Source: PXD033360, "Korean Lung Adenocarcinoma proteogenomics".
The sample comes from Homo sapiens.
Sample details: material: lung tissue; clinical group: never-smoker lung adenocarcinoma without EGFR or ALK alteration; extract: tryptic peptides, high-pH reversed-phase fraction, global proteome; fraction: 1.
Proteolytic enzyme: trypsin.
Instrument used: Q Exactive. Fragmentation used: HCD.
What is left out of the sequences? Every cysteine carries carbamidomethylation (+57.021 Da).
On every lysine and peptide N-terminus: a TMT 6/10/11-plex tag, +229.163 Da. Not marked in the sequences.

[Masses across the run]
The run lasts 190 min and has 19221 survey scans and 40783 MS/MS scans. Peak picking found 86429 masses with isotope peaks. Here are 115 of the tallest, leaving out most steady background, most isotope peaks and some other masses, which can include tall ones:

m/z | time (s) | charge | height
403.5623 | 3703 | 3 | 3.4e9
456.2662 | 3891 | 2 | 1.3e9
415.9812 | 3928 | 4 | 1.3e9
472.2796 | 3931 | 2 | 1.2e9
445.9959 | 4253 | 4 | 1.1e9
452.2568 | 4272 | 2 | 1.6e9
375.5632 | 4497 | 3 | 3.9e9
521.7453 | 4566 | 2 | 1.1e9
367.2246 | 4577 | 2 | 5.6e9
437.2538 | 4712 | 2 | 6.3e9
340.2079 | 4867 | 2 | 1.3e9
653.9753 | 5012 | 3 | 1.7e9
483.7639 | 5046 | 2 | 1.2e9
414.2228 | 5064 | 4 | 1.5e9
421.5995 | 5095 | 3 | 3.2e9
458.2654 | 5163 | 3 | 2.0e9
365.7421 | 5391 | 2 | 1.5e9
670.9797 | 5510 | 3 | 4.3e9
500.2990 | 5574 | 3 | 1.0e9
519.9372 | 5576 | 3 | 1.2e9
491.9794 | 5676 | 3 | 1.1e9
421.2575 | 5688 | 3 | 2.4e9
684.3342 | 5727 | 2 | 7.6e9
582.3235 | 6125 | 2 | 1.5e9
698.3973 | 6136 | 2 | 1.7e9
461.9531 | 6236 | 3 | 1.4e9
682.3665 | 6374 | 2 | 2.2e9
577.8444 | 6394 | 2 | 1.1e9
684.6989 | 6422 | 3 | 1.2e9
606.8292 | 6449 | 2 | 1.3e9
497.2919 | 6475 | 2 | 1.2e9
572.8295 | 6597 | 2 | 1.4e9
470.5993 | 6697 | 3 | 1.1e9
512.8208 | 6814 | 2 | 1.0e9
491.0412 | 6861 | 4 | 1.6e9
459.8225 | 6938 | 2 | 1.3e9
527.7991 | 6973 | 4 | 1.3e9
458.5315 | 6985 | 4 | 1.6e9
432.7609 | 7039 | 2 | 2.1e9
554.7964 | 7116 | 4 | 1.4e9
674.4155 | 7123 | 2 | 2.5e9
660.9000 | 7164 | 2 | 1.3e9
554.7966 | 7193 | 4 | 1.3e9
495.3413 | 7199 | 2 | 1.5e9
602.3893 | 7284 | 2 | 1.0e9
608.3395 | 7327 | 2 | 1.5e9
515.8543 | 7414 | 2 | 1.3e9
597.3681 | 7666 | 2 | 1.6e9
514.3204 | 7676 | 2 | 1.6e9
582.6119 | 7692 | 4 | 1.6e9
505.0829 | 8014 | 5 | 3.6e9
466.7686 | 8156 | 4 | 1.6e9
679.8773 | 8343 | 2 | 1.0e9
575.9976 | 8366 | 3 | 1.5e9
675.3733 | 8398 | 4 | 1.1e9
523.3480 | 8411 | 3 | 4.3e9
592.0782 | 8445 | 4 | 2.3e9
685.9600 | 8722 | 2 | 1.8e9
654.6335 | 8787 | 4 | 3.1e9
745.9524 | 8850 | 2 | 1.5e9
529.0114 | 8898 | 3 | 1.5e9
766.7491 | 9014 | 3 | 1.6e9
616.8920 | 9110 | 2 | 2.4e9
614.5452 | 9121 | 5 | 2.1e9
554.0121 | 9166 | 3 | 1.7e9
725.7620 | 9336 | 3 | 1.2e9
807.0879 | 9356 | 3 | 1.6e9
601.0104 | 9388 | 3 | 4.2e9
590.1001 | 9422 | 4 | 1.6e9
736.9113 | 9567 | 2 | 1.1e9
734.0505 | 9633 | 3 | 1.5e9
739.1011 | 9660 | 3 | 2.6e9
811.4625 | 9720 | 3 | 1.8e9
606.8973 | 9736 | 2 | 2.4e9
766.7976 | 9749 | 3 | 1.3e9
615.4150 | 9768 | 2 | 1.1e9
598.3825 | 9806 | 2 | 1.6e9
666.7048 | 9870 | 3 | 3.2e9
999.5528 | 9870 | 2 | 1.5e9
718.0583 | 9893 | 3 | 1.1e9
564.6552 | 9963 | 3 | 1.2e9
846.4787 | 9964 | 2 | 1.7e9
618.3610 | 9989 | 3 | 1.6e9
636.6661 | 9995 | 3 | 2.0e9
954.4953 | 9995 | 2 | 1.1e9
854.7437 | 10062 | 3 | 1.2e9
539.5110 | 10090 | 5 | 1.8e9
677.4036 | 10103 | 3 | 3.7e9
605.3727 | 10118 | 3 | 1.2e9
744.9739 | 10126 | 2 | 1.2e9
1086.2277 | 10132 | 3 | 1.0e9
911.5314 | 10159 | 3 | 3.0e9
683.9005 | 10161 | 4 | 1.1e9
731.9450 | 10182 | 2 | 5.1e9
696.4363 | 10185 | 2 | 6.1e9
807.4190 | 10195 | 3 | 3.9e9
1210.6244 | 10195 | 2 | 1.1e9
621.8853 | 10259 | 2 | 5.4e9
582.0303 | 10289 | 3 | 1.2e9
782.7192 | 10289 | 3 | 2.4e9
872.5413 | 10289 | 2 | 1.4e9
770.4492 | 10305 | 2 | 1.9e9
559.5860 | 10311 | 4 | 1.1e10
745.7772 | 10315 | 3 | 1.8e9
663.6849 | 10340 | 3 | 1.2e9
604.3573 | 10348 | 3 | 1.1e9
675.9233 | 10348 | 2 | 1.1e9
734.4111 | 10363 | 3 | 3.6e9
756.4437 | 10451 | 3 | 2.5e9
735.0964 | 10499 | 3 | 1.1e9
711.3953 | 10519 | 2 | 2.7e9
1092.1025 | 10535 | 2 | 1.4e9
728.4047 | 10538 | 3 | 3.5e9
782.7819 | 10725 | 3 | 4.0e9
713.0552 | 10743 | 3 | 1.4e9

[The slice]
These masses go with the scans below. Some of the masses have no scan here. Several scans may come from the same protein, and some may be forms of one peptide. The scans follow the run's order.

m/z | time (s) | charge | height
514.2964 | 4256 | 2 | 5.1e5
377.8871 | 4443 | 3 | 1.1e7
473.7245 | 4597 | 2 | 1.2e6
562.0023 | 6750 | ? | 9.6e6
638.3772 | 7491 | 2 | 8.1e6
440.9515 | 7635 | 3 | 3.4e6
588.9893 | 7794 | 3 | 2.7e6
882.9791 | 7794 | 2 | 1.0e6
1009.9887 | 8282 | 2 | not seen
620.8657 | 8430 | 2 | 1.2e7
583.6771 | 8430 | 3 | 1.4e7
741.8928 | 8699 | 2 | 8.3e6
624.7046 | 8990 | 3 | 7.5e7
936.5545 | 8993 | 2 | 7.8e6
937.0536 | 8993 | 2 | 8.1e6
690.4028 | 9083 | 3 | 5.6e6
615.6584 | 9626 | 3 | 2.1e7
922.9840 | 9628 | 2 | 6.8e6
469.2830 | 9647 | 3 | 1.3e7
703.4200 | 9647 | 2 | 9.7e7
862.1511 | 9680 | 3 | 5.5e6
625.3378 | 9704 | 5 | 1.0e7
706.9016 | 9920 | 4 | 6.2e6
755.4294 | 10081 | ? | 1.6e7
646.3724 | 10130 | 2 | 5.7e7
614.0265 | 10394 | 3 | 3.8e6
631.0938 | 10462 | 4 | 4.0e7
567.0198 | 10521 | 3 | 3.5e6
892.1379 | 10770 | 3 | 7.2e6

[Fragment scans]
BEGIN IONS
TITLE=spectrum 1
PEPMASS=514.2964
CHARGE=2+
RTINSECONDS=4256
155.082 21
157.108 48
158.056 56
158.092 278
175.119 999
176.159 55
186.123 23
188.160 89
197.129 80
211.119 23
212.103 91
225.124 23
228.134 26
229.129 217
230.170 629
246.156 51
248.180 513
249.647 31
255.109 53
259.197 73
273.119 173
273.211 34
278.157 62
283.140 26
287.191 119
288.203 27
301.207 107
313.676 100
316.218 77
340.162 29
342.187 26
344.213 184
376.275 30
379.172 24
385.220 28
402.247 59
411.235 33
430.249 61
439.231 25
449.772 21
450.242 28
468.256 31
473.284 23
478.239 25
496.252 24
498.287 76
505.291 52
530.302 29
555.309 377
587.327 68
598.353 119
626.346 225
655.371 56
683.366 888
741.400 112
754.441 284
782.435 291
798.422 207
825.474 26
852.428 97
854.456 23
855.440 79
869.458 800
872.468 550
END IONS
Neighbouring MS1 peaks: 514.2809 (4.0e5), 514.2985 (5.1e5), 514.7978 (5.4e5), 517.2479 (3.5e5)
Peaks accounted for: y1+ at 175.119 | y2+ at 246.156 | y4+ at 402.247 | y5+ at 473.284 | y6+ at 530.302 | y7+ at 587.327 | y9+ at 741.400 | b1+ at 287.191 | b2+ at 344.213 | b4+ at 498.287 | b5+ at 555.309 | b6+ at 626.346 | b7+ at 683.366 | b8+ at 782.435 | y1-H2O+ at 157.108 | y1-NH3+ at 158.092 | y2-NH3+ at 229.129 | y4-NH3+ at 385.220 | a1+ at 259.197 | a2+ at 316.218 | a6+ at 598.353 | a7+ at 655.371 | a8+ at 754.441 | p-H2O++ at 505.291 | int(GP) at 155.082 | int(GPG) at 212.103 | int(AGV) at 228.134 | int(PGGA) at 283.140 | int(PGGAG) at 340.162 | int(PGGAGV) at 439.231 | whole tag at 230.170
ID: GGPGGAGVAR
Chance of being right: 99%
Other contenders: none

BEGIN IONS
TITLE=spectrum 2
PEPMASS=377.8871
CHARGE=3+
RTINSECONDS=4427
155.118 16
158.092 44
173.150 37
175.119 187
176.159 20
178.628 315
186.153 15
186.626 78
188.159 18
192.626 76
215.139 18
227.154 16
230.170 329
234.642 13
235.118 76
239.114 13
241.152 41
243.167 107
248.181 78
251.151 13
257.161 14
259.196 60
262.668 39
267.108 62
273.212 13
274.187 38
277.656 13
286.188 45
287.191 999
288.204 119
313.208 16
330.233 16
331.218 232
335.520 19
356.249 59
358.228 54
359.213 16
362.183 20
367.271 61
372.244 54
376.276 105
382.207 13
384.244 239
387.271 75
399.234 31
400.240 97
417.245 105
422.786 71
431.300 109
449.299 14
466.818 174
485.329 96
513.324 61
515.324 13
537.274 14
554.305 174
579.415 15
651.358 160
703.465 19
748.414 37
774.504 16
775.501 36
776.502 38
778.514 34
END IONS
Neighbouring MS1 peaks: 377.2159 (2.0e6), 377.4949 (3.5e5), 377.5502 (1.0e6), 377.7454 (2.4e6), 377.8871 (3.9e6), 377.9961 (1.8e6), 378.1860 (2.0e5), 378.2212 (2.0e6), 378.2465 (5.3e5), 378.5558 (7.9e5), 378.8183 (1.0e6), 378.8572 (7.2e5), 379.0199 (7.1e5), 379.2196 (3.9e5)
Peaks accounted for: y1+ at 175.119 | y2+ at 288.204 | y3+ at 417.245 | y4+ at 554.305 | y4++ at 277.656 | y5+ at 651.358 | y6+ at 748.414 | b1+ at 287.191 | b2+ at 384.244 | y1-NH3+ at 158.092 | y3-H2O+ at 399.234 | y4-NH3+ at 537.274 | a1+ at 259.196 | a2+ at 356.249 | int(PH) at 235.118 | int(HE-CO) at 239.114 | int(HE) at 267.108 | whole tag at 230.170
ID: GPPPHELR
Chance of being right: 99%
Other contenders: none

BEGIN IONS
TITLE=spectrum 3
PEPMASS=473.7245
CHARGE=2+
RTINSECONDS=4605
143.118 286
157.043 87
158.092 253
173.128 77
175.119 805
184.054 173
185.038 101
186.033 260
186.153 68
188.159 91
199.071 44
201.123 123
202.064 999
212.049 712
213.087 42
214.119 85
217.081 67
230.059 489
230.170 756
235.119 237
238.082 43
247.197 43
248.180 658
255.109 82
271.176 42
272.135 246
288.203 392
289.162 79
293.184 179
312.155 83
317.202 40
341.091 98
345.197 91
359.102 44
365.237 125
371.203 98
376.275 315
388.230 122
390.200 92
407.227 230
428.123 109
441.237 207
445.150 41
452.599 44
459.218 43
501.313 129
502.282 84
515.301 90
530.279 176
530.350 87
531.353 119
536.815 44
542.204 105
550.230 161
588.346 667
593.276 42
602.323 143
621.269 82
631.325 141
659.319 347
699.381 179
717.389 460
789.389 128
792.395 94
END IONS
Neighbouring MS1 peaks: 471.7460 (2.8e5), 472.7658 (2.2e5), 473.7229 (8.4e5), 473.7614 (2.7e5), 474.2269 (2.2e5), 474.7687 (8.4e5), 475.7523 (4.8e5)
Peaks accounted for: no assignments
ID: no confident match

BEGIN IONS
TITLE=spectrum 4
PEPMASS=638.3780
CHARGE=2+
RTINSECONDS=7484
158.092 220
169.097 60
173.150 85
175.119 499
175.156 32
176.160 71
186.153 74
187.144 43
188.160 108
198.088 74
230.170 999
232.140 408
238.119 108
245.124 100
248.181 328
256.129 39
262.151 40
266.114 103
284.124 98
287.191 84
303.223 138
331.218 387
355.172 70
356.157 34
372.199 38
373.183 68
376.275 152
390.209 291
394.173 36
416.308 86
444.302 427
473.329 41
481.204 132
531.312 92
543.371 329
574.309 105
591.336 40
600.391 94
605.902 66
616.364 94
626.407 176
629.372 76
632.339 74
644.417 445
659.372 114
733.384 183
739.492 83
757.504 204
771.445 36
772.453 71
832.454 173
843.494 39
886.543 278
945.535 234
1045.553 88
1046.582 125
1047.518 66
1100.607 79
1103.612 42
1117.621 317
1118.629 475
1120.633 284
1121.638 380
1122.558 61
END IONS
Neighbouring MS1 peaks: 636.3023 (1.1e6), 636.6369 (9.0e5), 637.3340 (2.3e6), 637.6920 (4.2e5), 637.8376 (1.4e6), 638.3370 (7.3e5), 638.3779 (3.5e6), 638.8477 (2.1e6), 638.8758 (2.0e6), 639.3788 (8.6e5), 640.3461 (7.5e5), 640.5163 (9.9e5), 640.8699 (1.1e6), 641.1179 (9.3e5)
Peaks accounted for: y1+ at 175.119 | y2+ at 262.151 | y3+ at 390.209 | y5+ at 632.339 | y6+ at 733.384 | y7+ at 832.454 | y8+ at 945.535 | b1+ at 331.218 | b2+ at 444.302 | b3+ at 543.371 | b4+ at 644.417 | b5+ at 757.504 | b6+ at 886.543 | y1-NH3+ at 158.092 | y2-NH3+ at 245.124 | y3-H2O+ at 372.199 | y3-NH3+ at 373.183 | b4-H2O+ at 626.407 | b5-H2O+ at 739.492 | a1+ at 303.223 | a2+ at 416.308 | p-H2O++ at 629.372 | whole tag at 230.170
ID: TLVTLEQSR
Chance of being right: 99%
Other contenders: none

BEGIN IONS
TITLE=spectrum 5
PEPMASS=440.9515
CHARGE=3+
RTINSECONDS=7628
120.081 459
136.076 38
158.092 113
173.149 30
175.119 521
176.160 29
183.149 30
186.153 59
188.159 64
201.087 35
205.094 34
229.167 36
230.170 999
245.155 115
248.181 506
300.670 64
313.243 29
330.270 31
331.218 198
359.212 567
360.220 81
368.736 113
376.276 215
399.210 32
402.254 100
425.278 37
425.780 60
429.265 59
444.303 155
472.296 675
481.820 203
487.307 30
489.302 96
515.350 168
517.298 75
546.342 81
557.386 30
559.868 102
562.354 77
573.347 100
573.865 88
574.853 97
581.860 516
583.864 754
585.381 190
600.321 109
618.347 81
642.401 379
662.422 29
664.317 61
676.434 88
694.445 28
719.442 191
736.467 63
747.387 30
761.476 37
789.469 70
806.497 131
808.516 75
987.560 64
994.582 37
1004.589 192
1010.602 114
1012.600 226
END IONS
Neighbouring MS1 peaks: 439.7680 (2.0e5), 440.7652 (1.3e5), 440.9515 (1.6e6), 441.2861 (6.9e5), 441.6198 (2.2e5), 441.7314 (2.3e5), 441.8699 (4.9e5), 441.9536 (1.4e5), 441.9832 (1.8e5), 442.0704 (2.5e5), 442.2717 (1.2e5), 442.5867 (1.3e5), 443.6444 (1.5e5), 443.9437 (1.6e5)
Peaks accounted for: y1+ at 175.119 | y4+ at 736.467 | y4++ at 368.736 | y5++ at 425.278 | y6++ at 481.820 | b1+ at 359.212 | b2+ at 472.296 | b3+ at 585.381 | b4+ at 642.401 | b5+ at 789.469 | b6++ at 573.865 | y1-NH3+ at 158.092 | y2-NH3+ at 515.350 | y3-NH3+ at 662.422 | y4-NH3+ at 719.442 | y4-NH3++ at 360.220 | a1+ at 331.218 | a2+ at 444.303 | a3+ at 557.386 | a5+ at 761.476 | int(GFK) at 562.354 | imm. F at 120.081 | whole tag at 230.170
ID: ELLGFKR
Chance of being right: 99%
Other contenders: none

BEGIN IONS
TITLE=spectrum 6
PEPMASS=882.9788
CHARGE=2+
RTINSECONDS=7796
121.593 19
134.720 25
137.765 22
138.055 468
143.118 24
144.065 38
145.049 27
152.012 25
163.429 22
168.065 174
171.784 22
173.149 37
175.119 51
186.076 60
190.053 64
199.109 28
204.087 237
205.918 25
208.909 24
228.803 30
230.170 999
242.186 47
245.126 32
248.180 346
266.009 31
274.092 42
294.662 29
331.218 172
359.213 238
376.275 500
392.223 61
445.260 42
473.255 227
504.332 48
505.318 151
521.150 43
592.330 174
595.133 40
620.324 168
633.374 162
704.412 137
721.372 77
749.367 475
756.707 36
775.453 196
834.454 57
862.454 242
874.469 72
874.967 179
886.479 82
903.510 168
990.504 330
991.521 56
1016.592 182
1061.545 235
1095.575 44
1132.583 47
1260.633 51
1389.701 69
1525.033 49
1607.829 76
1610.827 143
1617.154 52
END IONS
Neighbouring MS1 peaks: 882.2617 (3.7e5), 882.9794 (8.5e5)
Peaks accounted for: y1+ at 376.275 | y2+ at 505.318 | y3+ at 633.374 | y4+ at 704.412 | y5+ at 775.453 | y6+ at 903.510 | y7+ at 1016.592 | b1+ at 359.213 | b2+ at 473.255 | b3+ at 620.324 | b4+ at 749.367 | b5+ at 862.454 | b6+ at 990.504 | b7+ at 1061.545 | b8+ at 1132.583 | b9+ at 1260.633 | y6-NH3+ at 886.479 | a1+ at 331.218 | a2+ at 445.260 | a3+ at 592.330 | a4+ at 721.372 | a5+ at 834.454 | p-NH3++ at 874.469 | whole tag at 230.170
ID: ENFELQAAQEK
Chance of being right: 99%
Other contenders: none

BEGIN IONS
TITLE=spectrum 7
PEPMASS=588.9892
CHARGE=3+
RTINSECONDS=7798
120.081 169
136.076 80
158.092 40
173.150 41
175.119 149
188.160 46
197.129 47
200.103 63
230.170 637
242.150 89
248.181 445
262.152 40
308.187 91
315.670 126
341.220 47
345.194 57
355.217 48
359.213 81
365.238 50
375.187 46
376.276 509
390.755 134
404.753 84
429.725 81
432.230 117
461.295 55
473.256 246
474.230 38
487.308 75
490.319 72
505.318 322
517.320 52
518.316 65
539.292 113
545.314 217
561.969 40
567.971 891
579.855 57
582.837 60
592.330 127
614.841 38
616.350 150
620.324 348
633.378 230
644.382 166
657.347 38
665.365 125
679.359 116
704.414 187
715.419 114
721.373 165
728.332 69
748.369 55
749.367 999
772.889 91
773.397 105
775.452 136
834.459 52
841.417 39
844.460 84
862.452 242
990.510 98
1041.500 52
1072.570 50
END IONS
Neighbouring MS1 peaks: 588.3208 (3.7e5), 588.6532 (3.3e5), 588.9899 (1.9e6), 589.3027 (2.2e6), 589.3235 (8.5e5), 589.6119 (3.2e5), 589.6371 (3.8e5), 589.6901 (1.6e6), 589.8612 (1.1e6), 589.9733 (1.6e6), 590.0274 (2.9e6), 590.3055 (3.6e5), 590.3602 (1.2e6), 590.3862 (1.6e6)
Same neutral mass as scan 6, at another charge and at about the same time. Shared peaks include scan 6's b4+, b5+, b6+, y1+, y2+, y3+, y4+ and y5+.
Peaks accounted for: y1+ at 376.276 | y2+ at 505.318 | y3+ at 633.378 | y4+ at 704.414 | y5+ at 775.452 | b1+ at 359.213 | b2+ at 473.256 | b3+ at 620.324 | b4+ at 749.367 | b5+ at 862.452 | b6+ at 990.510 | y2-H2O+ at 487.308 | y3-NH3+ at 616.350 | y3-H2O++ at 308.187 | a3+ at 592.330 | a4+ at 721.373 | a5+ at 834.459 | int(QA) at 200.103 | int(LQ) at 242.150 | imm. F at 120.081 | whole tag at 230.170
ID: ENFELQAAQEK
Chance of being right: 99%
Other contenders: none

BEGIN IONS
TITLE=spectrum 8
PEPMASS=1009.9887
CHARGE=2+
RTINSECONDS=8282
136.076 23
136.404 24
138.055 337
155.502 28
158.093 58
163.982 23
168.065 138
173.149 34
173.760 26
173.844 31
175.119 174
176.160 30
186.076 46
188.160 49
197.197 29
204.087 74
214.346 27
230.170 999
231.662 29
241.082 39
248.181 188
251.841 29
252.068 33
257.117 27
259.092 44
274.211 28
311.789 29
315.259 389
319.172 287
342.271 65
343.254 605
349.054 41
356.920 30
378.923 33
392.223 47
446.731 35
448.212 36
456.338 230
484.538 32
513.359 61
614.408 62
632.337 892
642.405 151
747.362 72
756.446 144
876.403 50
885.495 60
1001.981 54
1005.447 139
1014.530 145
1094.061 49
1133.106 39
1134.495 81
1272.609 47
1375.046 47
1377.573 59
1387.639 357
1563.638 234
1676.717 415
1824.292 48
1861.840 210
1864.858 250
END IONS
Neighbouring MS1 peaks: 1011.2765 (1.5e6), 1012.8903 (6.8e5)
Peaks accounted for: y1+ at 175.119 | y3+ at 319.172 | y4+ at 448.212 | y6+ at 632.337 | y7+ at 747.362 | y8+ at 876.403 | y9+ at 1005.447 | y10+ at 1134.495 | y12+ at 1377.573 | y14+ at 1563.638 | y15+ at 1676.717 | b1+ at 343.254 | b2+ at 456.338 | b3+ at 513.359 | b4+ at 642.405 | b5+ at 756.446 | b6+ at 885.495 | b7+ at 1014.530 | b9+ at 1272.609 | b10+ at 1387.639 | y1-NH3+ at 158.093 | a1+ at 315.259 | a4+ at 614.408 | int(EE-H2O) at 241.082 | int(EE) at 259.092 | whole tag at 230.170
ID: ILGENEEEEDLAESGR
Chance of being right: 99%
Other contenders: none

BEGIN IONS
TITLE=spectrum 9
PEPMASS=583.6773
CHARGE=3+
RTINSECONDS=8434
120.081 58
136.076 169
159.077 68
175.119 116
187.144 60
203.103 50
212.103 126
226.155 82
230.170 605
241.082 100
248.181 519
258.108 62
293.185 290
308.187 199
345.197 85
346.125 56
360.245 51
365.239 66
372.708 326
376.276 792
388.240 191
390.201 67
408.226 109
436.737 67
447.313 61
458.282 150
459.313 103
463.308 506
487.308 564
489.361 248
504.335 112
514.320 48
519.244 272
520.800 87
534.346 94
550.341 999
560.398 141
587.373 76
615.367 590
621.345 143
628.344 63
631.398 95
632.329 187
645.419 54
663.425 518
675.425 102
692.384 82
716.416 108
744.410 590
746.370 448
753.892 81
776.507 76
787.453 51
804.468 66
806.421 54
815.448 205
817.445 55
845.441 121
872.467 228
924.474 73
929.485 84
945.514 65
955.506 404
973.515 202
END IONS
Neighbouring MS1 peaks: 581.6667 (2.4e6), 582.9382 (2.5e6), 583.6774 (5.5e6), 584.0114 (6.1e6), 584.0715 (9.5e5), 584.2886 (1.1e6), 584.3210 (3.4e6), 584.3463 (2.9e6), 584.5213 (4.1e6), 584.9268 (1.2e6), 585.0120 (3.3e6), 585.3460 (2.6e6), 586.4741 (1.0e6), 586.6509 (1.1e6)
Peaks accounted for: y1+ at 376.276 | y2+ at 463.308 | y3+ at 550.341 | y4+ at 663.425 | y5+ at 776.507 | b2+ at 388.240 | b3+ at 487.308 | b4+ at 615.367 | b5+ at 744.410 | b6+ at 815.448 | b7+ at 872.467 | b8+ at 973.515 | y4-H2O+ at 645.419 | b8-H2O+ at 955.506 | a2+ at 360.245 | a3+ at 459.313 | a4+ at 587.373 | a5+ at 716.416 | a6+ at 787.453 | int(GT) at 159.077 | int(QE) at 258.108 | whole tag at 230.170
ID: GTVQEAGTLLSSK
Chance of being right: 99%
Other contenders: none

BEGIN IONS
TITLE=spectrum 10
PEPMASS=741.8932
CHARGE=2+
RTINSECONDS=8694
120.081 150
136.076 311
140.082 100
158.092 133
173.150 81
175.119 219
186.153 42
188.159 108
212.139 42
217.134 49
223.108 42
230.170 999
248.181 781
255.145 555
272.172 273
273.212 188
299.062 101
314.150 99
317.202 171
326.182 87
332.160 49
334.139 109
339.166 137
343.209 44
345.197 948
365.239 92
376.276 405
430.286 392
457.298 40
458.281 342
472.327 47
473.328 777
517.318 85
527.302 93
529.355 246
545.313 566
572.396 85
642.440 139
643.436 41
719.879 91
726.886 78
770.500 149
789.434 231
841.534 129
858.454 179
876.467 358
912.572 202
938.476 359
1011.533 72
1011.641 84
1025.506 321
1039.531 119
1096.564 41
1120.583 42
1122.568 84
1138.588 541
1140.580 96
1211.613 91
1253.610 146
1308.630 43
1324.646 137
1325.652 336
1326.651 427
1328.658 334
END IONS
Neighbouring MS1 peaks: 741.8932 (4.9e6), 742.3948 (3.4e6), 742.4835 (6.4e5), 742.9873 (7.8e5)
Peaks accounted for: y1+ at 175.119 | y2+ at 272.172 | y3+ at 343.209 | y8+ at 938.476 | y9+ at 1025.506 | y10+ at 1138.588 | b1+ at 345.197 | b2+ at 458.281 | b3+ at 545.313 | b5+ at 789.434 | b6+ at 876.467 | b7+ at 1039.531 | b8+ at 1140.580 | b9+ at 1211.613 | y1-NH3+ at 158.092 | y2-NH3+ at 255.145 | y3-NH3+ at 326.182 | y6-NH3++ at 339.166 | y10-H2O+ at 1120.583 | b3-H2O+ at 527.302 | b6-H2O+ at 858.454 | b8-H2O+ at 1122.568 | a1+ at 317.202 | a2+ at 430.286 | a3+ at 517.318 | a7+ at 1011.533 | int(SPF-H2O) at 314.150 | int(SPF) at 332.160 | imm. F at 120.081 | imm. Y at 136.076 | whole tag at 230.170
ID: DISPFSYTAPR
Chance of being right: 99%
Other contenders: none
Probable second peptide in the scan: SIVLQAAVPK, charge 2, m/z 742.48; its peaks: y1+ at 376.276 | y2+ at 473.328 | b3+ at 529.355 | y3+ at 572.396 | b4+ at 642.440 | y4+ at 643.436 | b5+ at 770.500 | b6+ at 841.534 | b7+ at 912.572 | b8+ at 1011.641

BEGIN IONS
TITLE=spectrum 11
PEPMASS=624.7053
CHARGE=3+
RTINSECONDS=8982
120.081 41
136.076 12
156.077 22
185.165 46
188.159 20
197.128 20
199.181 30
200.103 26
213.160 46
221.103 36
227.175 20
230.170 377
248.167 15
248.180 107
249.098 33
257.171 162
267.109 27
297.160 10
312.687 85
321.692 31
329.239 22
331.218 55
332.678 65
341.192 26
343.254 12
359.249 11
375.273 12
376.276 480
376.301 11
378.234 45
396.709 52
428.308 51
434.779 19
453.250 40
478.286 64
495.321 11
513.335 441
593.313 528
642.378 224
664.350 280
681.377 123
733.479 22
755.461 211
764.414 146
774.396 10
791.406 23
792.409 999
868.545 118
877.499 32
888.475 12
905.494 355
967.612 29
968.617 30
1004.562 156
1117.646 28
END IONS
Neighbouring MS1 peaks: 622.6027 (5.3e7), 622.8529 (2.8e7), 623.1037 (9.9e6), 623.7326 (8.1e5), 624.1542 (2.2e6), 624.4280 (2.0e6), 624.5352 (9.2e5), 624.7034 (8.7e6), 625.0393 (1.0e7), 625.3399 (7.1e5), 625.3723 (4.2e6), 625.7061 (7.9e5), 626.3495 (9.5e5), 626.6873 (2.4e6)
Peaks accounted for: y1+ at 376.276 | y2+ at 513.335 | y2++ at 257.171 | y3+ at 642.378 | y3++ at 321.692 | y4+ at 755.461 | y4++ at 378.234 | y5+ at 868.545 | y5++ at 434.779 | y6+ at 967.612 | b1+ at 331.218 | b2+ at 478.286 | b3+ at 593.313 | b4+ at 664.350 | b5+ at 792.409 | b6+ at 905.494 | b7+ at 1004.562 | b8+ at 1117.646 | y1-NH3+ at 359.249 | y2-H2O+ at 495.321 | y3-H2O++ at 312.687 | b5-H2O+ at 774.396 | b6-NH3+ at 888.475 | a5+ at 764.414 | a6+ at 877.499 | int(IV-CO) at 185.165 | int(II-CO) at 199.181 | int(AQ) at 200.103 | int(IV) at 213.160 | int(II) at 227.175 | int(EH-H2O) at 249.098 | int(EH) at 267.109 | imm. F at 120.081 | whole tag at 230.170 | y6+ iso1 at 968.617
ID: TFDAQIVIIEHK
Chance of being right: 99%
Other contenders: none

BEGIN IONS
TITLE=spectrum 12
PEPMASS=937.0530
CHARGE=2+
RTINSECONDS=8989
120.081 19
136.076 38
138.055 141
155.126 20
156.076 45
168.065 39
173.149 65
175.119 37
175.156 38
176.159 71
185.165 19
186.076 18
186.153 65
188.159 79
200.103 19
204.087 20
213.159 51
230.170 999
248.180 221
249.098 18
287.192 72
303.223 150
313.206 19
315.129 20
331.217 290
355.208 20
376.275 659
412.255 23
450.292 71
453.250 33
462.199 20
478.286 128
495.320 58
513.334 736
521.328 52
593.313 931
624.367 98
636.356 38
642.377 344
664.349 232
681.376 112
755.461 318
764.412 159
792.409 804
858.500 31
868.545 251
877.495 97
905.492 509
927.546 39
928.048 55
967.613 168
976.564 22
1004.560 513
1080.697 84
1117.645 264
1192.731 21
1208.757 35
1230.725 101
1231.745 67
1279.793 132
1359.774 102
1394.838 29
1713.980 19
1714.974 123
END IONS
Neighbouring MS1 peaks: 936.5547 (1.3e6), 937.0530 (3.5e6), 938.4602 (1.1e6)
Peaks accounted for: y1+ at 376.275 | y2+ at 513.334 | y3+ at 642.377 | y4+ at 755.461 | y5+ at 868.545 | y6+ at 967.613 | y7+ at 1080.697 | y8+ at 1208.757 | y9+ at 1279.793 | b1+ at 331.217 | b2+ at 478.286 | b3+ at 593.313 | b4+ at 664.349 | b5+ at 792.409 | b6+ at 905.492 | b7+ at 1004.560 | b8+ at 1117.645 | b9+ at 1230.725 | b10+ at 1359.774 | y2-H2O+ at 495.320 | y3-H2O+ at 624.367 | a1+ at 303.223 | a2+ at 450.292 | a4+ at 636.356 | a5+ at 764.412 | a6+ at 877.495 | a7+ at 976.564 | p-H2O++ at 927.546 | p-NH3++ at 928.048 | int(IV-CO) at 185.165 | int(AQ) at 200.103 | int(IV) at 213.159 | int(DAQ) at 315.129 | int(AQIV) at 412.255 | int(FDAQ) at 462.199 | imm. F at 120.081 | whole tag at 230.170
ID: TFDAQIVIIEHK as its M+1 isotope
Chance of being right: 99%
Other contenders: none

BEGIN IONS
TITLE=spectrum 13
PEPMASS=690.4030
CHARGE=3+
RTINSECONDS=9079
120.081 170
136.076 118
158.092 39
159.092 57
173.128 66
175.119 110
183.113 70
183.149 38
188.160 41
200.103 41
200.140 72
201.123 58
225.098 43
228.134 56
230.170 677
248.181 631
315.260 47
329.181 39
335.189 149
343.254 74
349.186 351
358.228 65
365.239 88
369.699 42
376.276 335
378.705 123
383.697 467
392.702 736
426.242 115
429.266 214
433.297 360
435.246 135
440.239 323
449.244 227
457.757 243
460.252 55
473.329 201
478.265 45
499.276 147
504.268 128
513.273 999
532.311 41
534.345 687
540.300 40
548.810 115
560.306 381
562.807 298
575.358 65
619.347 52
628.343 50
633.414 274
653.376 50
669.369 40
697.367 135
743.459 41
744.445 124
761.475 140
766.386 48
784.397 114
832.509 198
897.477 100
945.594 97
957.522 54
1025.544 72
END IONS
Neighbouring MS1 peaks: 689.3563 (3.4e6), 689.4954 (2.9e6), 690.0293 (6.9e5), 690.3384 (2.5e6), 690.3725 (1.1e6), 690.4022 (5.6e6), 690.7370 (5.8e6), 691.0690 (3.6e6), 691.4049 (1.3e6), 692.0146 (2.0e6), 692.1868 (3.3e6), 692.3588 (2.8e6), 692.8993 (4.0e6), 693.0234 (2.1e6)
Peaks accounted for: y1+ at 376.276 | y2+ at 433.297 | y3+ at 534.345 | y4+ at 633.414 | y5+ at 761.475 | y6+ at 832.509 | y7+ at 945.594 | b1+ at 358.228 | b2+ at 429.266 | b3+ at 560.306 | b4+ at 697.367 | b4++ at 349.186 | b5+ at 784.397 | b5++ at 392.702 | b6+ at 897.477 | b6++ at 449.244 | b7+ at 1025.544 | b7++ at 513.273 | b8++ at 562.807 | b9++ at 619.347 | y5-H2O+ at 743.459 | y5-NH3+ at 744.445 | b5-H2O+ at 766.386 | b5-H2O++ at 383.697 | b6-H2O++ at 440.239 | b7-H2O++ at 504.268 | a3+ at 532.311 | a4+ at 669.369 | int(SL-CO) at 173.128 | int(SL-H2O) at 183.113 | int(AQ) at 200.103 | int(QV-CO) at 200.140 | int(SL) at 201.123 | int(HS) at 225.098 | int(QV) at 228.134 | int(SLQ) at 329.181 | whole tag at 230.170
ID: QAMHSLQVLAQVTGK
Chance of being right: 99%
Other contenders: none

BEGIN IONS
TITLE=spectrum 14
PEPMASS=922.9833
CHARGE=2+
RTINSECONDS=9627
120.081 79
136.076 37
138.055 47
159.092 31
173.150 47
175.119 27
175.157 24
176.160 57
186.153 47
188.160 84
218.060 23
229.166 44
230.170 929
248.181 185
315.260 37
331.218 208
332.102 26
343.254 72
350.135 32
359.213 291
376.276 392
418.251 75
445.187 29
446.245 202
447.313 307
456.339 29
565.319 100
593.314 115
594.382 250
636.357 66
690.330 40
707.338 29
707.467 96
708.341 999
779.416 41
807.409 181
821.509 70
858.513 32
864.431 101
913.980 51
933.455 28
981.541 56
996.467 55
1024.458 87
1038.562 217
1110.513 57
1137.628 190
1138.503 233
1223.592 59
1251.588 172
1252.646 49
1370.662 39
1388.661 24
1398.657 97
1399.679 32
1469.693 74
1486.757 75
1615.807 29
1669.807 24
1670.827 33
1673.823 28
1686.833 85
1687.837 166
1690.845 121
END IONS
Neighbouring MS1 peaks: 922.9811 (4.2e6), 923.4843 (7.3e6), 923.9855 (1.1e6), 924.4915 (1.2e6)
Peaks accounted for: y1+ at 376.276 | y2+ at 447.313 | y3+ at 594.382 | y4+ at 707.467 | y5+ at 821.509 | y6+ at 981.541 | y7+ at 1038.562 | y8+ at 1137.628 | y9+ at 1252.646 | y11+ at 1486.757 | b1+ at 359.213 | b2+ at 446.245 | b3+ at 593.314 | b4+ at 708.341 | b5+ at 807.409 | b6+ at 864.431 | b7+ at 1024.458 | b8+ at 1138.503 | b9+ at 1251.588 | b10+ at 1398.657 | b11+ at 1469.693 | b4-H2O+ at 690.330 | a1+ at 331.218 | a2+ at 418.251 | a3+ at 565.319 | a5+ at 779.416 | a7+ at 996.467 | a8+ at 1110.513 | a9+ at 1223.592 | a10+ at 1370.662 | p-H2O++ at 913.980 | int(GC) at 218.060 | int(GCN) at 332.102 | int(SFD) at 350.135 | int(GCNL) at 445.187 | imm. F at 120.081 | whole tag at 230.170
ID: ESFDVGCNLFAK
Chance of being right: 99%
Other contenders: none

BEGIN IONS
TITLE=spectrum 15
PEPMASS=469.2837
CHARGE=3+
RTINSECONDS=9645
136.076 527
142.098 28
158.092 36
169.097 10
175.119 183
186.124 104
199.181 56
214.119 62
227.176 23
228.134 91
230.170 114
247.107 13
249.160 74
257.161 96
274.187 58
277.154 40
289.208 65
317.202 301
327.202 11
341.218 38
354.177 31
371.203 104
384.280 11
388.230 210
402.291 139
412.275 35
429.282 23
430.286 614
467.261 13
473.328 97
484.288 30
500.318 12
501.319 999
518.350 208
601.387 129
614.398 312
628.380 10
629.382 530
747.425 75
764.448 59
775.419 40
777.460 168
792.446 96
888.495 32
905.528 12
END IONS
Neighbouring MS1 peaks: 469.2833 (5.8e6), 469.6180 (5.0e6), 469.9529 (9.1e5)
Peaks accounted for: y1+ at 175.119 | y2+ at 274.187 | y3+ at 388.230 | y5+ at 614.398 | y6+ at 777.460 | b1+ at 317.202 | b2+ at 430.286 | b3+ at 501.319 | b4+ at 629.382 | b5+ at 792.446 | b6+ at 905.528 | y1-NH3+ at 158.092 | y2-NH3+ at 257.161 | y3-NH3+ at 371.203 | y4-NH3+ at 484.288 | b2-H2O+ at 412.275 | b5-NH3+ at 775.419 | b6-NH3+ at 888.495 | a1+ at 289.208 | a2+ at 402.291 | a3+ at 473.328 | a4+ at 601.387 | a5+ at 764.448 | int(NV-CO) at 186.124 | int(LI-CO) at 199.181 | int(NV) at 214.119 | int(LI) at 227.176 | int(IN) at 228.134 | int(YL-CO) at 249.160 | int(YL) at 277.154 | int(INV) at 327.202 | int(LIN) at 341.218 | imm. Y at 136.076 | whole tag at 230.170
ID: SLAQYLINVR
Chance of being right: 99%
Other contenders: none

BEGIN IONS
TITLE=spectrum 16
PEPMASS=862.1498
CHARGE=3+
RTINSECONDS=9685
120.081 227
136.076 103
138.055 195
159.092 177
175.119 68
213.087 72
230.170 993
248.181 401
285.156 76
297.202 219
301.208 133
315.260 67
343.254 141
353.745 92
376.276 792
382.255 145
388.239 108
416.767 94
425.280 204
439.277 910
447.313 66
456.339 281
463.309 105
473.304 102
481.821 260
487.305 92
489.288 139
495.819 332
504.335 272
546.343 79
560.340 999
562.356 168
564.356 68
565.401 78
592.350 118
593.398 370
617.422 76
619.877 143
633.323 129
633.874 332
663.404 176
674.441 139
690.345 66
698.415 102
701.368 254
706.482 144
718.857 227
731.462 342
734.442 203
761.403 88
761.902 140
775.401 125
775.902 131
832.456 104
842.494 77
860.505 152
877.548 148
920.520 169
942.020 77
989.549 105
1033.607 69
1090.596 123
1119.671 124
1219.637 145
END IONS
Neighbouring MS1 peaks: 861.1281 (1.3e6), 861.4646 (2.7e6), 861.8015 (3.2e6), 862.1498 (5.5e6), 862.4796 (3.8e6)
Peaks accounted for: y1+ at 376.276 | y2+ at 504.335 | y3+ at 617.422 | y4+ at 674.441 | y5+ at 731.462 | y6+ at 860.505 | y7+ at 989.549 | y8+ at 1090.596 | y9+ at 1219.637 | b1+ at 343.254 | b2+ at 456.339 | b3+ at 593.398 | b3++ at 297.202 | b4+ at 706.482 | b4++ at 353.745 | b5++ at 382.255 | b6+ at 877.548 | b6++ at 439.277 | b7++ at 495.819 | b8+ at 1119.671 | b8++ at 560.340 | b9++ at 633.874 | y2-NH3+ at 487.305 | y6-H2O+ at 842.494 | a1+ at 315.260 | a3+ at 565.401 | int(LGN) at 285.156 | imm. F at 120.081 | whole tag at 230.170
ID: ILHLGNIEFVETEEGGLQK
Chance of being right: 99%
Other contenders: none

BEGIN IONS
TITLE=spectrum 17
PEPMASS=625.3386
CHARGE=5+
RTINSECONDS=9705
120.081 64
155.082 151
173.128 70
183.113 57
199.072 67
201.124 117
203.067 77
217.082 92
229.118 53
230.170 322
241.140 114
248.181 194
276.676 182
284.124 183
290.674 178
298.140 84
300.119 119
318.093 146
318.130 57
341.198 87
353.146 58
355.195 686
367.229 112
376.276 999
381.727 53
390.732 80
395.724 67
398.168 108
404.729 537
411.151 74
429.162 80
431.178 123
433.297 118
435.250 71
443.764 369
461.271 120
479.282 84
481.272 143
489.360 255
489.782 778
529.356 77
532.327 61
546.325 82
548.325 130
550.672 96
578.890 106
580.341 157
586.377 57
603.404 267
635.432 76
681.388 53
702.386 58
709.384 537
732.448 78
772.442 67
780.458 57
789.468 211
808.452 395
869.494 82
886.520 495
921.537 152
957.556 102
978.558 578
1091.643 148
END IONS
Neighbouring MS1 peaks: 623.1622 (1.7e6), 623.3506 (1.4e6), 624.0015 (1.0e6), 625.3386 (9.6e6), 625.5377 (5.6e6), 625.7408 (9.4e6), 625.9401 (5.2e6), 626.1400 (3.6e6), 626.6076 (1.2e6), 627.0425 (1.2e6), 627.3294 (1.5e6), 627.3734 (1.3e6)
Peaks accounted for: y1+ at 376.276 | y2+ at 489.360 | y3+ at 603.404 | y4+ at 732.448 | y5+ at 789.468 | y6+ at 886.520 | y6++ at 443.764 | y7+ at 957.556 | y7++ at 479.282 | b1+ at 367.229 | b2+ at 481.272 | b2++ at 241.140 | b3+ at 580.341 | b3++ at 290.674 | b4+ at 709.384 | b4++ at 355.195 | b5+ at 808.452 | b5++ at 404.729 | b6+ at 921.537 | b6++ at 461.271 | b7+ at 978.558 | b7++ at 489.782 | b8+ at 1091.643 | b8++ at 546.325 | y3-NH3+ at 586.377 | y5-NH3+ at 772.442 | y6-NH3+ at 869.494 | y6-NH3++ at 435.250 | b5-H2O++ at 395.724 | a4+ at 681.388 | a5+ at 780.458 | int(PG) at 155.082 | int(LS-CO) at 173.128 | int(LS-H2O) at 183.113 | int(TD-H2O) at 199.072 | int(LS) at 201.124 | int(SD) at 203.067 | int(TD) at 217.082 | int(VE) at 229.118 | int(PGE) at 284.124 | int(TDT-H2O) at 300.119 | int(SDD) at 318.093 | int(TDT) at 318.130 | int(PGEN) at 398.168 | int(LSDD) at 431.178 | whole tag at 230.170
ID: HNVEVLGILSDDVETDTVAPGENLK
Chance of being right: 99%
Other contenders: none

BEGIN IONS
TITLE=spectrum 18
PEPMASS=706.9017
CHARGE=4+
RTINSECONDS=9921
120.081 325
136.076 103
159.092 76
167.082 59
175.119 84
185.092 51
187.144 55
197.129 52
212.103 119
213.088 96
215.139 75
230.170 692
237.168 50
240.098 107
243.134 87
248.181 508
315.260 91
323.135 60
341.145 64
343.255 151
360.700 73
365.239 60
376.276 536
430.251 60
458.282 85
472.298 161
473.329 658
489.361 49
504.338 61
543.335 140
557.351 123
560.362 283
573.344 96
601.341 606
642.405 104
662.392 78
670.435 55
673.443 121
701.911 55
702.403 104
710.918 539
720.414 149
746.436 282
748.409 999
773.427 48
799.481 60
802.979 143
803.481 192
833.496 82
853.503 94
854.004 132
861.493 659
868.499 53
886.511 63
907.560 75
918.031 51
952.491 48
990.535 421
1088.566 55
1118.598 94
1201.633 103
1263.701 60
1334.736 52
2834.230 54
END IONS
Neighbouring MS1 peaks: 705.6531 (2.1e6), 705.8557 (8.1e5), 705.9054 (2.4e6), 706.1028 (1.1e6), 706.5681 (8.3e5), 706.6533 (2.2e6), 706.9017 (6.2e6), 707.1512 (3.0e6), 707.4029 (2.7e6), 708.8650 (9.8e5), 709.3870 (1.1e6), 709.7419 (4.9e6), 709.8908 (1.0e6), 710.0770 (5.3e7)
Peaks accounted for: y1+ at 376.276 | y2+ at 473.329 | y2++ at 237.168 | y3+ at 560.362 | y4+ at 673.443 | y6+ at 907.560 | y9++ at 662.392 | y10++ at 710.918 | y11++ at 746.436 | y12++ at 802.979 | y13++ at 853.503 | b1+ at 343.255 | b2+ at 472.298 | b3+ at 601.341 | b4+ at 748.409 | b5+ at 861.493 | b6+ at 990.535 | b7+ at 1118.598 | y3-NH3+ at 543.335 | y10-H2O++ at 701.911 | b8-H2O+ at 1201.633 | a1+ at 315.260 | a3+ at 573.344 | a4+ at 720.414 | a5+ at 833.496 | int(SP-H2O) at 167.082 | int(SP) at 185.092 | int(TL-CO) at 187.144 | int(TL-H2O) at 197.129 | int(TL) at 215.139 | int(LE) at 243.134 | imm. F at 120.081 | imm. Y at 136.076 | whole tag at 230.170 | y12++ iso1 at 803.481 | y13++ iso1 at 854.004
ID: IEEFLEQTLAPPRYPHLSPK as its M+1 isotope
Chance of being right: 99%
Other contenders: none

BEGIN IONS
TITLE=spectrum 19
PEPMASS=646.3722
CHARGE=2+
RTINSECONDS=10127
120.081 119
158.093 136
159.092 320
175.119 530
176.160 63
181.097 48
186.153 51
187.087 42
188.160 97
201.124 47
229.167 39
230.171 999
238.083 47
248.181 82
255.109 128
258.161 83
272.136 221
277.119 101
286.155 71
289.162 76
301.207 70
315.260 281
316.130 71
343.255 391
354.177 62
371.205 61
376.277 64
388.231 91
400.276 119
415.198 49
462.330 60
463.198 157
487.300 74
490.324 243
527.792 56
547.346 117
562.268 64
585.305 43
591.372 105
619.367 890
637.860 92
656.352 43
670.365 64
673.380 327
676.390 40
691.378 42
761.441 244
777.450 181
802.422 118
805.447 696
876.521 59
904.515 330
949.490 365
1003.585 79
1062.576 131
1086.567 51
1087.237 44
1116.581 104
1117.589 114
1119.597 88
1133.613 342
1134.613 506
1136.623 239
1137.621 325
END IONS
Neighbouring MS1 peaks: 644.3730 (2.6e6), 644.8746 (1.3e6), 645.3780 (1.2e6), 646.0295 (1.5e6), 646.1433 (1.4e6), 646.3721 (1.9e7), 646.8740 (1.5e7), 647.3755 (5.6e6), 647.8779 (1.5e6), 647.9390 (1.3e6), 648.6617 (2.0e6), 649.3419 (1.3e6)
Peaks accounted for: y1+ at 175.119 | y2+ at 289.162 | y3+ at 388.231 | y4+ at 487.300 | y5+ at 673.380 | y6+ at 802.422 | y7+ at 949.490 | b1+ at 343.255 | b2+ at 490.324 | b3+ at 619.367 | b4+ at 805.447 | b5+ at 904.515 | b6+ at 1003.585 | y1-NH3+ at 158.093 | y2-NH3+ at 272.136 | y3-NH3+ at 371.205 | y5-NH3+ at 656.352 | a1+ at 315.260 | a2+ at 462.330 | a3+ at 591.372 | a4+ at 777.450 | a5+ at 876.521 | p-NH3++ at 637.860 | int(WV-CO) at 258.161 | int(FE) at 277.119 | int(WV) at 286.155 | int(EW) at 316.130 | int(EWV) at 415.198 | int(FEW) at 463.198 | int(FEWV) at 562.268 | imm. F at 120.081 | imm. W at 159.092 | whole tag at 230.171
ID: LFEWVVNR
Chance of being right: 99%
Other contenders: none

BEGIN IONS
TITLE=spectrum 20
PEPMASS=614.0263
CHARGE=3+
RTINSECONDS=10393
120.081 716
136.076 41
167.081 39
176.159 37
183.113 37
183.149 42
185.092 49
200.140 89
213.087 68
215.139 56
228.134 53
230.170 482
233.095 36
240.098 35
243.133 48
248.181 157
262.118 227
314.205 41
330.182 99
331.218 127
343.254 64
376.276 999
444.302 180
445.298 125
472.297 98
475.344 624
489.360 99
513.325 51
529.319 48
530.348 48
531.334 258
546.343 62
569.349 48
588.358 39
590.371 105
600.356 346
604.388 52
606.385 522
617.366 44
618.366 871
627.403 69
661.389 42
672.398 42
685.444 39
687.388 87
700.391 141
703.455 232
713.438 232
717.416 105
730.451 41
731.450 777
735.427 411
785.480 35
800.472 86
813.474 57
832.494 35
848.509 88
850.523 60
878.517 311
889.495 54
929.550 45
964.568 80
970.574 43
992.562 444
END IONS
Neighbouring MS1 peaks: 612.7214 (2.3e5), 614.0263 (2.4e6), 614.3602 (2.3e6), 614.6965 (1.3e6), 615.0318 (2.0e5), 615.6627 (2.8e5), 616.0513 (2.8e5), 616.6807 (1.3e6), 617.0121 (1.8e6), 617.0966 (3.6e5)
Peaks accounted for: y1+ at 376.276 | y2+ at 475.344 | y3+ at 606.385 | y4+ at 735.427 | y5+ at 848.509 | b1+ at 331.218 | b2+ at 444.302 | b3+ at 531.334 | b4+ at 618.366 | b5+ at 731.450 | b6+ at 878.517 | b7+ at 992.562 | y4-H2O+ at 717.416 | b3-H2O+ at 513.325 | b4-H2O+ at 600.356 | b5-H2O+ at 713.438 | a4+ at 590.371 | a5+ at 703.455 | a6+ at 850.523 | a7+ at 964.568 | int(NI-CO) at 200.140 | int(IE-CO) at 215.139 | int(NI) at 228.134 | int(IE) at 243.133 | int(FN) at 262.118 | imm. F at 120.081 | whole tag at 230.170
ID: TLSSIFNIEMVK
Chance of being right: 99%
Other contenders: none
Probable second peptide in the scan: LEPMIVPDLDLK, charge 3, m/z 614.37; its peaks: b2+ at 472.297 | y2+ at 489.360 | b3+ at 569.349 | y3+ at 604.388 | b4+ at 700.391 | b5+ at 813.474 | y5+ at 832.494 | y6+ at 929.550

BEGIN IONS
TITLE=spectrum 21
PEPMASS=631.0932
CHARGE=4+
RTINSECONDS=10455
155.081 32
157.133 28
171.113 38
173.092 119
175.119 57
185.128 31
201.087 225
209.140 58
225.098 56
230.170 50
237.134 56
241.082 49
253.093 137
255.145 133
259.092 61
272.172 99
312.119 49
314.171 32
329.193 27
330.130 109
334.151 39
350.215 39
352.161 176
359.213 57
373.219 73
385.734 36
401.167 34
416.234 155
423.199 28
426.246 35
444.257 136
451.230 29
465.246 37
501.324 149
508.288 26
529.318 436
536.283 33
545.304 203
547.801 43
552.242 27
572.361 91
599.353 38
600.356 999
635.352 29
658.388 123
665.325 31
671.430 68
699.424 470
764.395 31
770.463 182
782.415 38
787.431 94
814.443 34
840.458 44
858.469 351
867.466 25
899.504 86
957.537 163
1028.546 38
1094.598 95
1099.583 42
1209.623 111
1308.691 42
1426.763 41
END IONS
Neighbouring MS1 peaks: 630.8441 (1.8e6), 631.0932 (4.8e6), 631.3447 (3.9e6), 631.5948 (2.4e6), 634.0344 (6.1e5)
Peaks accounted for: y1+ at 175.119 | y2+ at 272.172 | y3+ at 373.219 | y4+ at 444.257 | y5+ at 545.304 | y6+ at 658.388 | y7+ at 787.431 | y8+ at 858.469 | y9+ at 957.537 | y10+ at 1094.598 | y10++ at 547.801 | y11+ at 1209.623 | y12+ at 1308.691 | b1+ at 359.213 | b2+ at 416.234 | b3+ at 529.318 | b4+ at 600.356 | b5+ at 699.424 | b6+ at 770.463 | b7+ at 899.504 | b8+ at 1028.546 | b9+ at 1099.583 | b12+ at 1426.763 | b13++ at 782.415 | b15++ at 867.466 | y2-NH3+ at 255.145 | y4-H2O+ at 426.246 | y8-H2O+ at 840.458 | a3+ at 501.324 | a4+ at 572.361 | a5+ at 671.430 | int(TA-H2O) at 155.081 | int(LA-CO) at 157.133 | int(GL) at 171.113 | int(TA) at 173.092 | int(LA) at 185.128 | int(AE) at 201.087 | int(HV-CO) at 209.140 | int(DH-CO) at 225.098 | int(HV) at 237.134 | int(EE-H2O) at 241.082 | int(DH) at 253.093 | int(EE) at 259.092 | int(AEE-H2O) at 312.119 | int(EAL) at 314.171 | int(AEE) at 330.130 | int(VDH) at 352.161 | int(AEEA) at 401.167 | int(DHVA) at 423.199 | int(VDHV) at 451.230 | int(LVDH) at 465.246 | whole tag at 230.170
ID: EGLAVAEEALVDHVAELTATPR as its M+1 isotope
Chance of being right: 99%
Other contenders: none

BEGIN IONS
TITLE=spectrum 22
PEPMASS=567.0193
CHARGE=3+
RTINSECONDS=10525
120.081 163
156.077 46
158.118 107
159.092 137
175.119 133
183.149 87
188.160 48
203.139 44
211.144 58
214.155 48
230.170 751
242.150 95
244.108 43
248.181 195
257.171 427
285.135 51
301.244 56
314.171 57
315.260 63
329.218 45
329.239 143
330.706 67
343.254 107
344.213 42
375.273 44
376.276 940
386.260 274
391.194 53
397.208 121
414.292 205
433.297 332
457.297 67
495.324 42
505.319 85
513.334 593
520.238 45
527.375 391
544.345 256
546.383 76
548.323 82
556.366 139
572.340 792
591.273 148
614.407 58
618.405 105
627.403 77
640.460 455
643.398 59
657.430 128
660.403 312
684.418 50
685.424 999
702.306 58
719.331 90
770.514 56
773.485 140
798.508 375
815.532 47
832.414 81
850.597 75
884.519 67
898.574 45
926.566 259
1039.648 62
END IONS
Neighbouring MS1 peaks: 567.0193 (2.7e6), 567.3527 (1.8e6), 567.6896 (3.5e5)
Peaks accounted for: y1+ at 376.276 | y2+ at 513.334 | y2++ at 257.171 | y3+ at 660.403 | y3++ at 330.706 | y4+ at 773.485 | b1+ at 329.239 | b2+ at 386.260 | b3+ at 572.340 | b4+ at 685.424 | b5+ at 798.508 | b6+ at 926.566 | b7+ at 1039.648 | y2-H2O+ at 495.324 | y5-NH3+ at 884.519 | a1+ at 301.244 | a3+ at 544.345 | a4+ at 657.430 | a5+ at 770.514 | a6+ at 898.574 | int(IQ-CO) at 214.155 | int(IQ) at 242.150 | int(GW) at 244.108 | int(FH) at 285.135 | imm. F at 120.081 | imm. W at 159.092 | whole tag at 230.170
ID: VGWLIQLFHK
Chance of being right: 99%
Other contenders: none

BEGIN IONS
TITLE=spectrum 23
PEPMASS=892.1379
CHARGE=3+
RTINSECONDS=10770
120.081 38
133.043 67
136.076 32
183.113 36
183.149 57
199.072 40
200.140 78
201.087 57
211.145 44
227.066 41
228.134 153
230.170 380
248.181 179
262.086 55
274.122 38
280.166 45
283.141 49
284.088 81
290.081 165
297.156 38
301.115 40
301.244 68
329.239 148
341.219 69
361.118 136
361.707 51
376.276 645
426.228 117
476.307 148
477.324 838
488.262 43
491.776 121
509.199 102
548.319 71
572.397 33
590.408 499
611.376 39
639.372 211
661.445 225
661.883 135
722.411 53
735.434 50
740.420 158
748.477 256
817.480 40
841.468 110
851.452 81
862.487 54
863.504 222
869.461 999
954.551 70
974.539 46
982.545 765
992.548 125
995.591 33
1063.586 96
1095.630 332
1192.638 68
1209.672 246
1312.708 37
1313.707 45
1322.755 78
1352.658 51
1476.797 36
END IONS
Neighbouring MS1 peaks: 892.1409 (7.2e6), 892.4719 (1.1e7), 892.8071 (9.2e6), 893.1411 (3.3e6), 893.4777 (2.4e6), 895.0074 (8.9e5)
Peaks accounted for: y1+ at 376.276 | y2+ at 477.324 | y3+ at 590.408 | y4+ at 661.445 | y5+ at 748.477 | y6+ at 863.504 | y7+ at 992.548 | y8+ at 1063.586 | y9+ at 1192.638 | y10+ at 1352.658 | b1+ at 329.239 | b2+ at 476.307 | b3+ at 639.372 | b4+ at 740.420 | b5+ at 869.461 | b6+ at 982.545 | b7+ at 1095.630 | b8+ at 1209.672 | b9+ at 1322.755 | y3-H2O+ at 572.397 | y7-H2O+ at 974.539 | y7-NH3++ at 488.262 | b4-H2O+ at 722.411 | b5-H2O+ at 851.452 | a1+ at 301.244 | a3+ at 611.376 | a5+ at 841.468 | a6+ at 954.551 | int(LN-CO) at 200.140 | int(EA) at 201.087 | int(LN) at 228.134 | int(CE-CO) at 262.086 | int(LC) at 274.122 | int(CE) at 290.081 | int(LLN) at 341.219 | int(CEA) at 361.118 | imm. F at 120.081 | imm. C(cam) at 133.043 | imm. Y at 136.076 | whole tag at 230.170
ID: VFYTELLNLCEAEDSALTK
Chance of being right: 99%
Other contenders: none

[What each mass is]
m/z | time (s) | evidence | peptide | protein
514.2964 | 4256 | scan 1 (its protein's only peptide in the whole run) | GGPGGAGVAR | NRGN (rests on one peptide)
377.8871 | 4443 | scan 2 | GPPPHELR | CSTF2
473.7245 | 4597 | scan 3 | unknown | -
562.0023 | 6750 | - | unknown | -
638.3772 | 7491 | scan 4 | TLVTLEQSR | MYO1G
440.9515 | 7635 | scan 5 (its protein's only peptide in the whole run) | ELLGFKR | MCEMP1 (rests on one peptide)
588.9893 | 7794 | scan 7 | ENFELQAAQEK | ANKRD17
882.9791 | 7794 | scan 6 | ENFELQAAQEK | ANKRD17
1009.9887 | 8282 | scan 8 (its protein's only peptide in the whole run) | ILGENEEEEDLAESGR | RBM19 (rests on one peptide)
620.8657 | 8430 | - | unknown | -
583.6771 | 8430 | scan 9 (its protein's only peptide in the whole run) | GTVQEAGTLLSSK | ANKMY2 (rests on one peptide)
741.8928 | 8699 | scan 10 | DISPFSYTAPR | ITGB5
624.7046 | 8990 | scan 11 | TFDAQIVIIEHK | GSPT1
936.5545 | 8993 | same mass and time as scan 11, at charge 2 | TFDAQIVIIEHK | GSPT1
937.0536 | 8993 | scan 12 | TFDAQIVIIEHK as its M+1 isotope | GSPT1
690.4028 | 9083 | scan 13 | QAMHSLQVLAQVTGK | TRRAP
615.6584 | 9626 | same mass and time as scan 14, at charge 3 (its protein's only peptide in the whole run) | ESFDVGCNLFAK | CLIC2 (rests on one peptide)
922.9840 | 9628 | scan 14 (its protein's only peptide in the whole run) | ESFDVGCNLFAK | CLIC2 (rests on one peptide)
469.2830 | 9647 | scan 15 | SLAQYLINVR | PCBP2
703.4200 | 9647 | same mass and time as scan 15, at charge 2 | SLAQYLINVR | PCBP2
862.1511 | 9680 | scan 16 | ILHLGNIEFVETEEGGLQK | MYO1G
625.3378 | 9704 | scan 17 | HNVEVLGILSDDVETDTVAPGENLK | GSPT1
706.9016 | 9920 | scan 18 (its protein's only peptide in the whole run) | IEEFLEQTLAPPRYPHLSPK as its M+1 isotope | CLIC2 (rests on one peptide)
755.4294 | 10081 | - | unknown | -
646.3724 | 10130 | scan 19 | LFEWVVNR | MYO1G
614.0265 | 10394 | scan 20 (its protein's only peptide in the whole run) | TLSSIFNIEMVK | ATPAF1 (rests on one peptide)
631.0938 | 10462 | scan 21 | EGLAVAEEALVDHVAELTATPR as its M+1 isotope | MYO1G
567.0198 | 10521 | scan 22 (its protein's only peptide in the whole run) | VGWLIQLFHK | BPI (rests on one peptide)
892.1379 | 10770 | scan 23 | VFYTELLNLCEAEDSALTK | TRRAP

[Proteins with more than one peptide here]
- Scans 4, 16, 19 and 21: 4 peptides of Unconventional myosin-Ig (MYO1G, B0I1T2). These scans cover residues 279-319, 363-370 and 698-706 of its 1018 residues.
- Scans 11, 12 and 17: 2 peptides of Eukaryotic peptide chain release factor GTP-binding subunit ERF3A (GSPT1, P15170). These scans cover residues 339-363 and 392-403 of its 499 residues.
- Scans 13 and 23: 2 peptides of Transformation/transcription domain-associated protein (TRRAP, Q9Y4A5). These scans cover residues 1259-1273 and 1334-1352 of its 3859 residues.
- Scans 14 and 18: 2 peptides of Chloride intracellular channel protein 2 (CLIC2, O15247). These scans cover residues 86-105 and 108-119 of its 247 residues.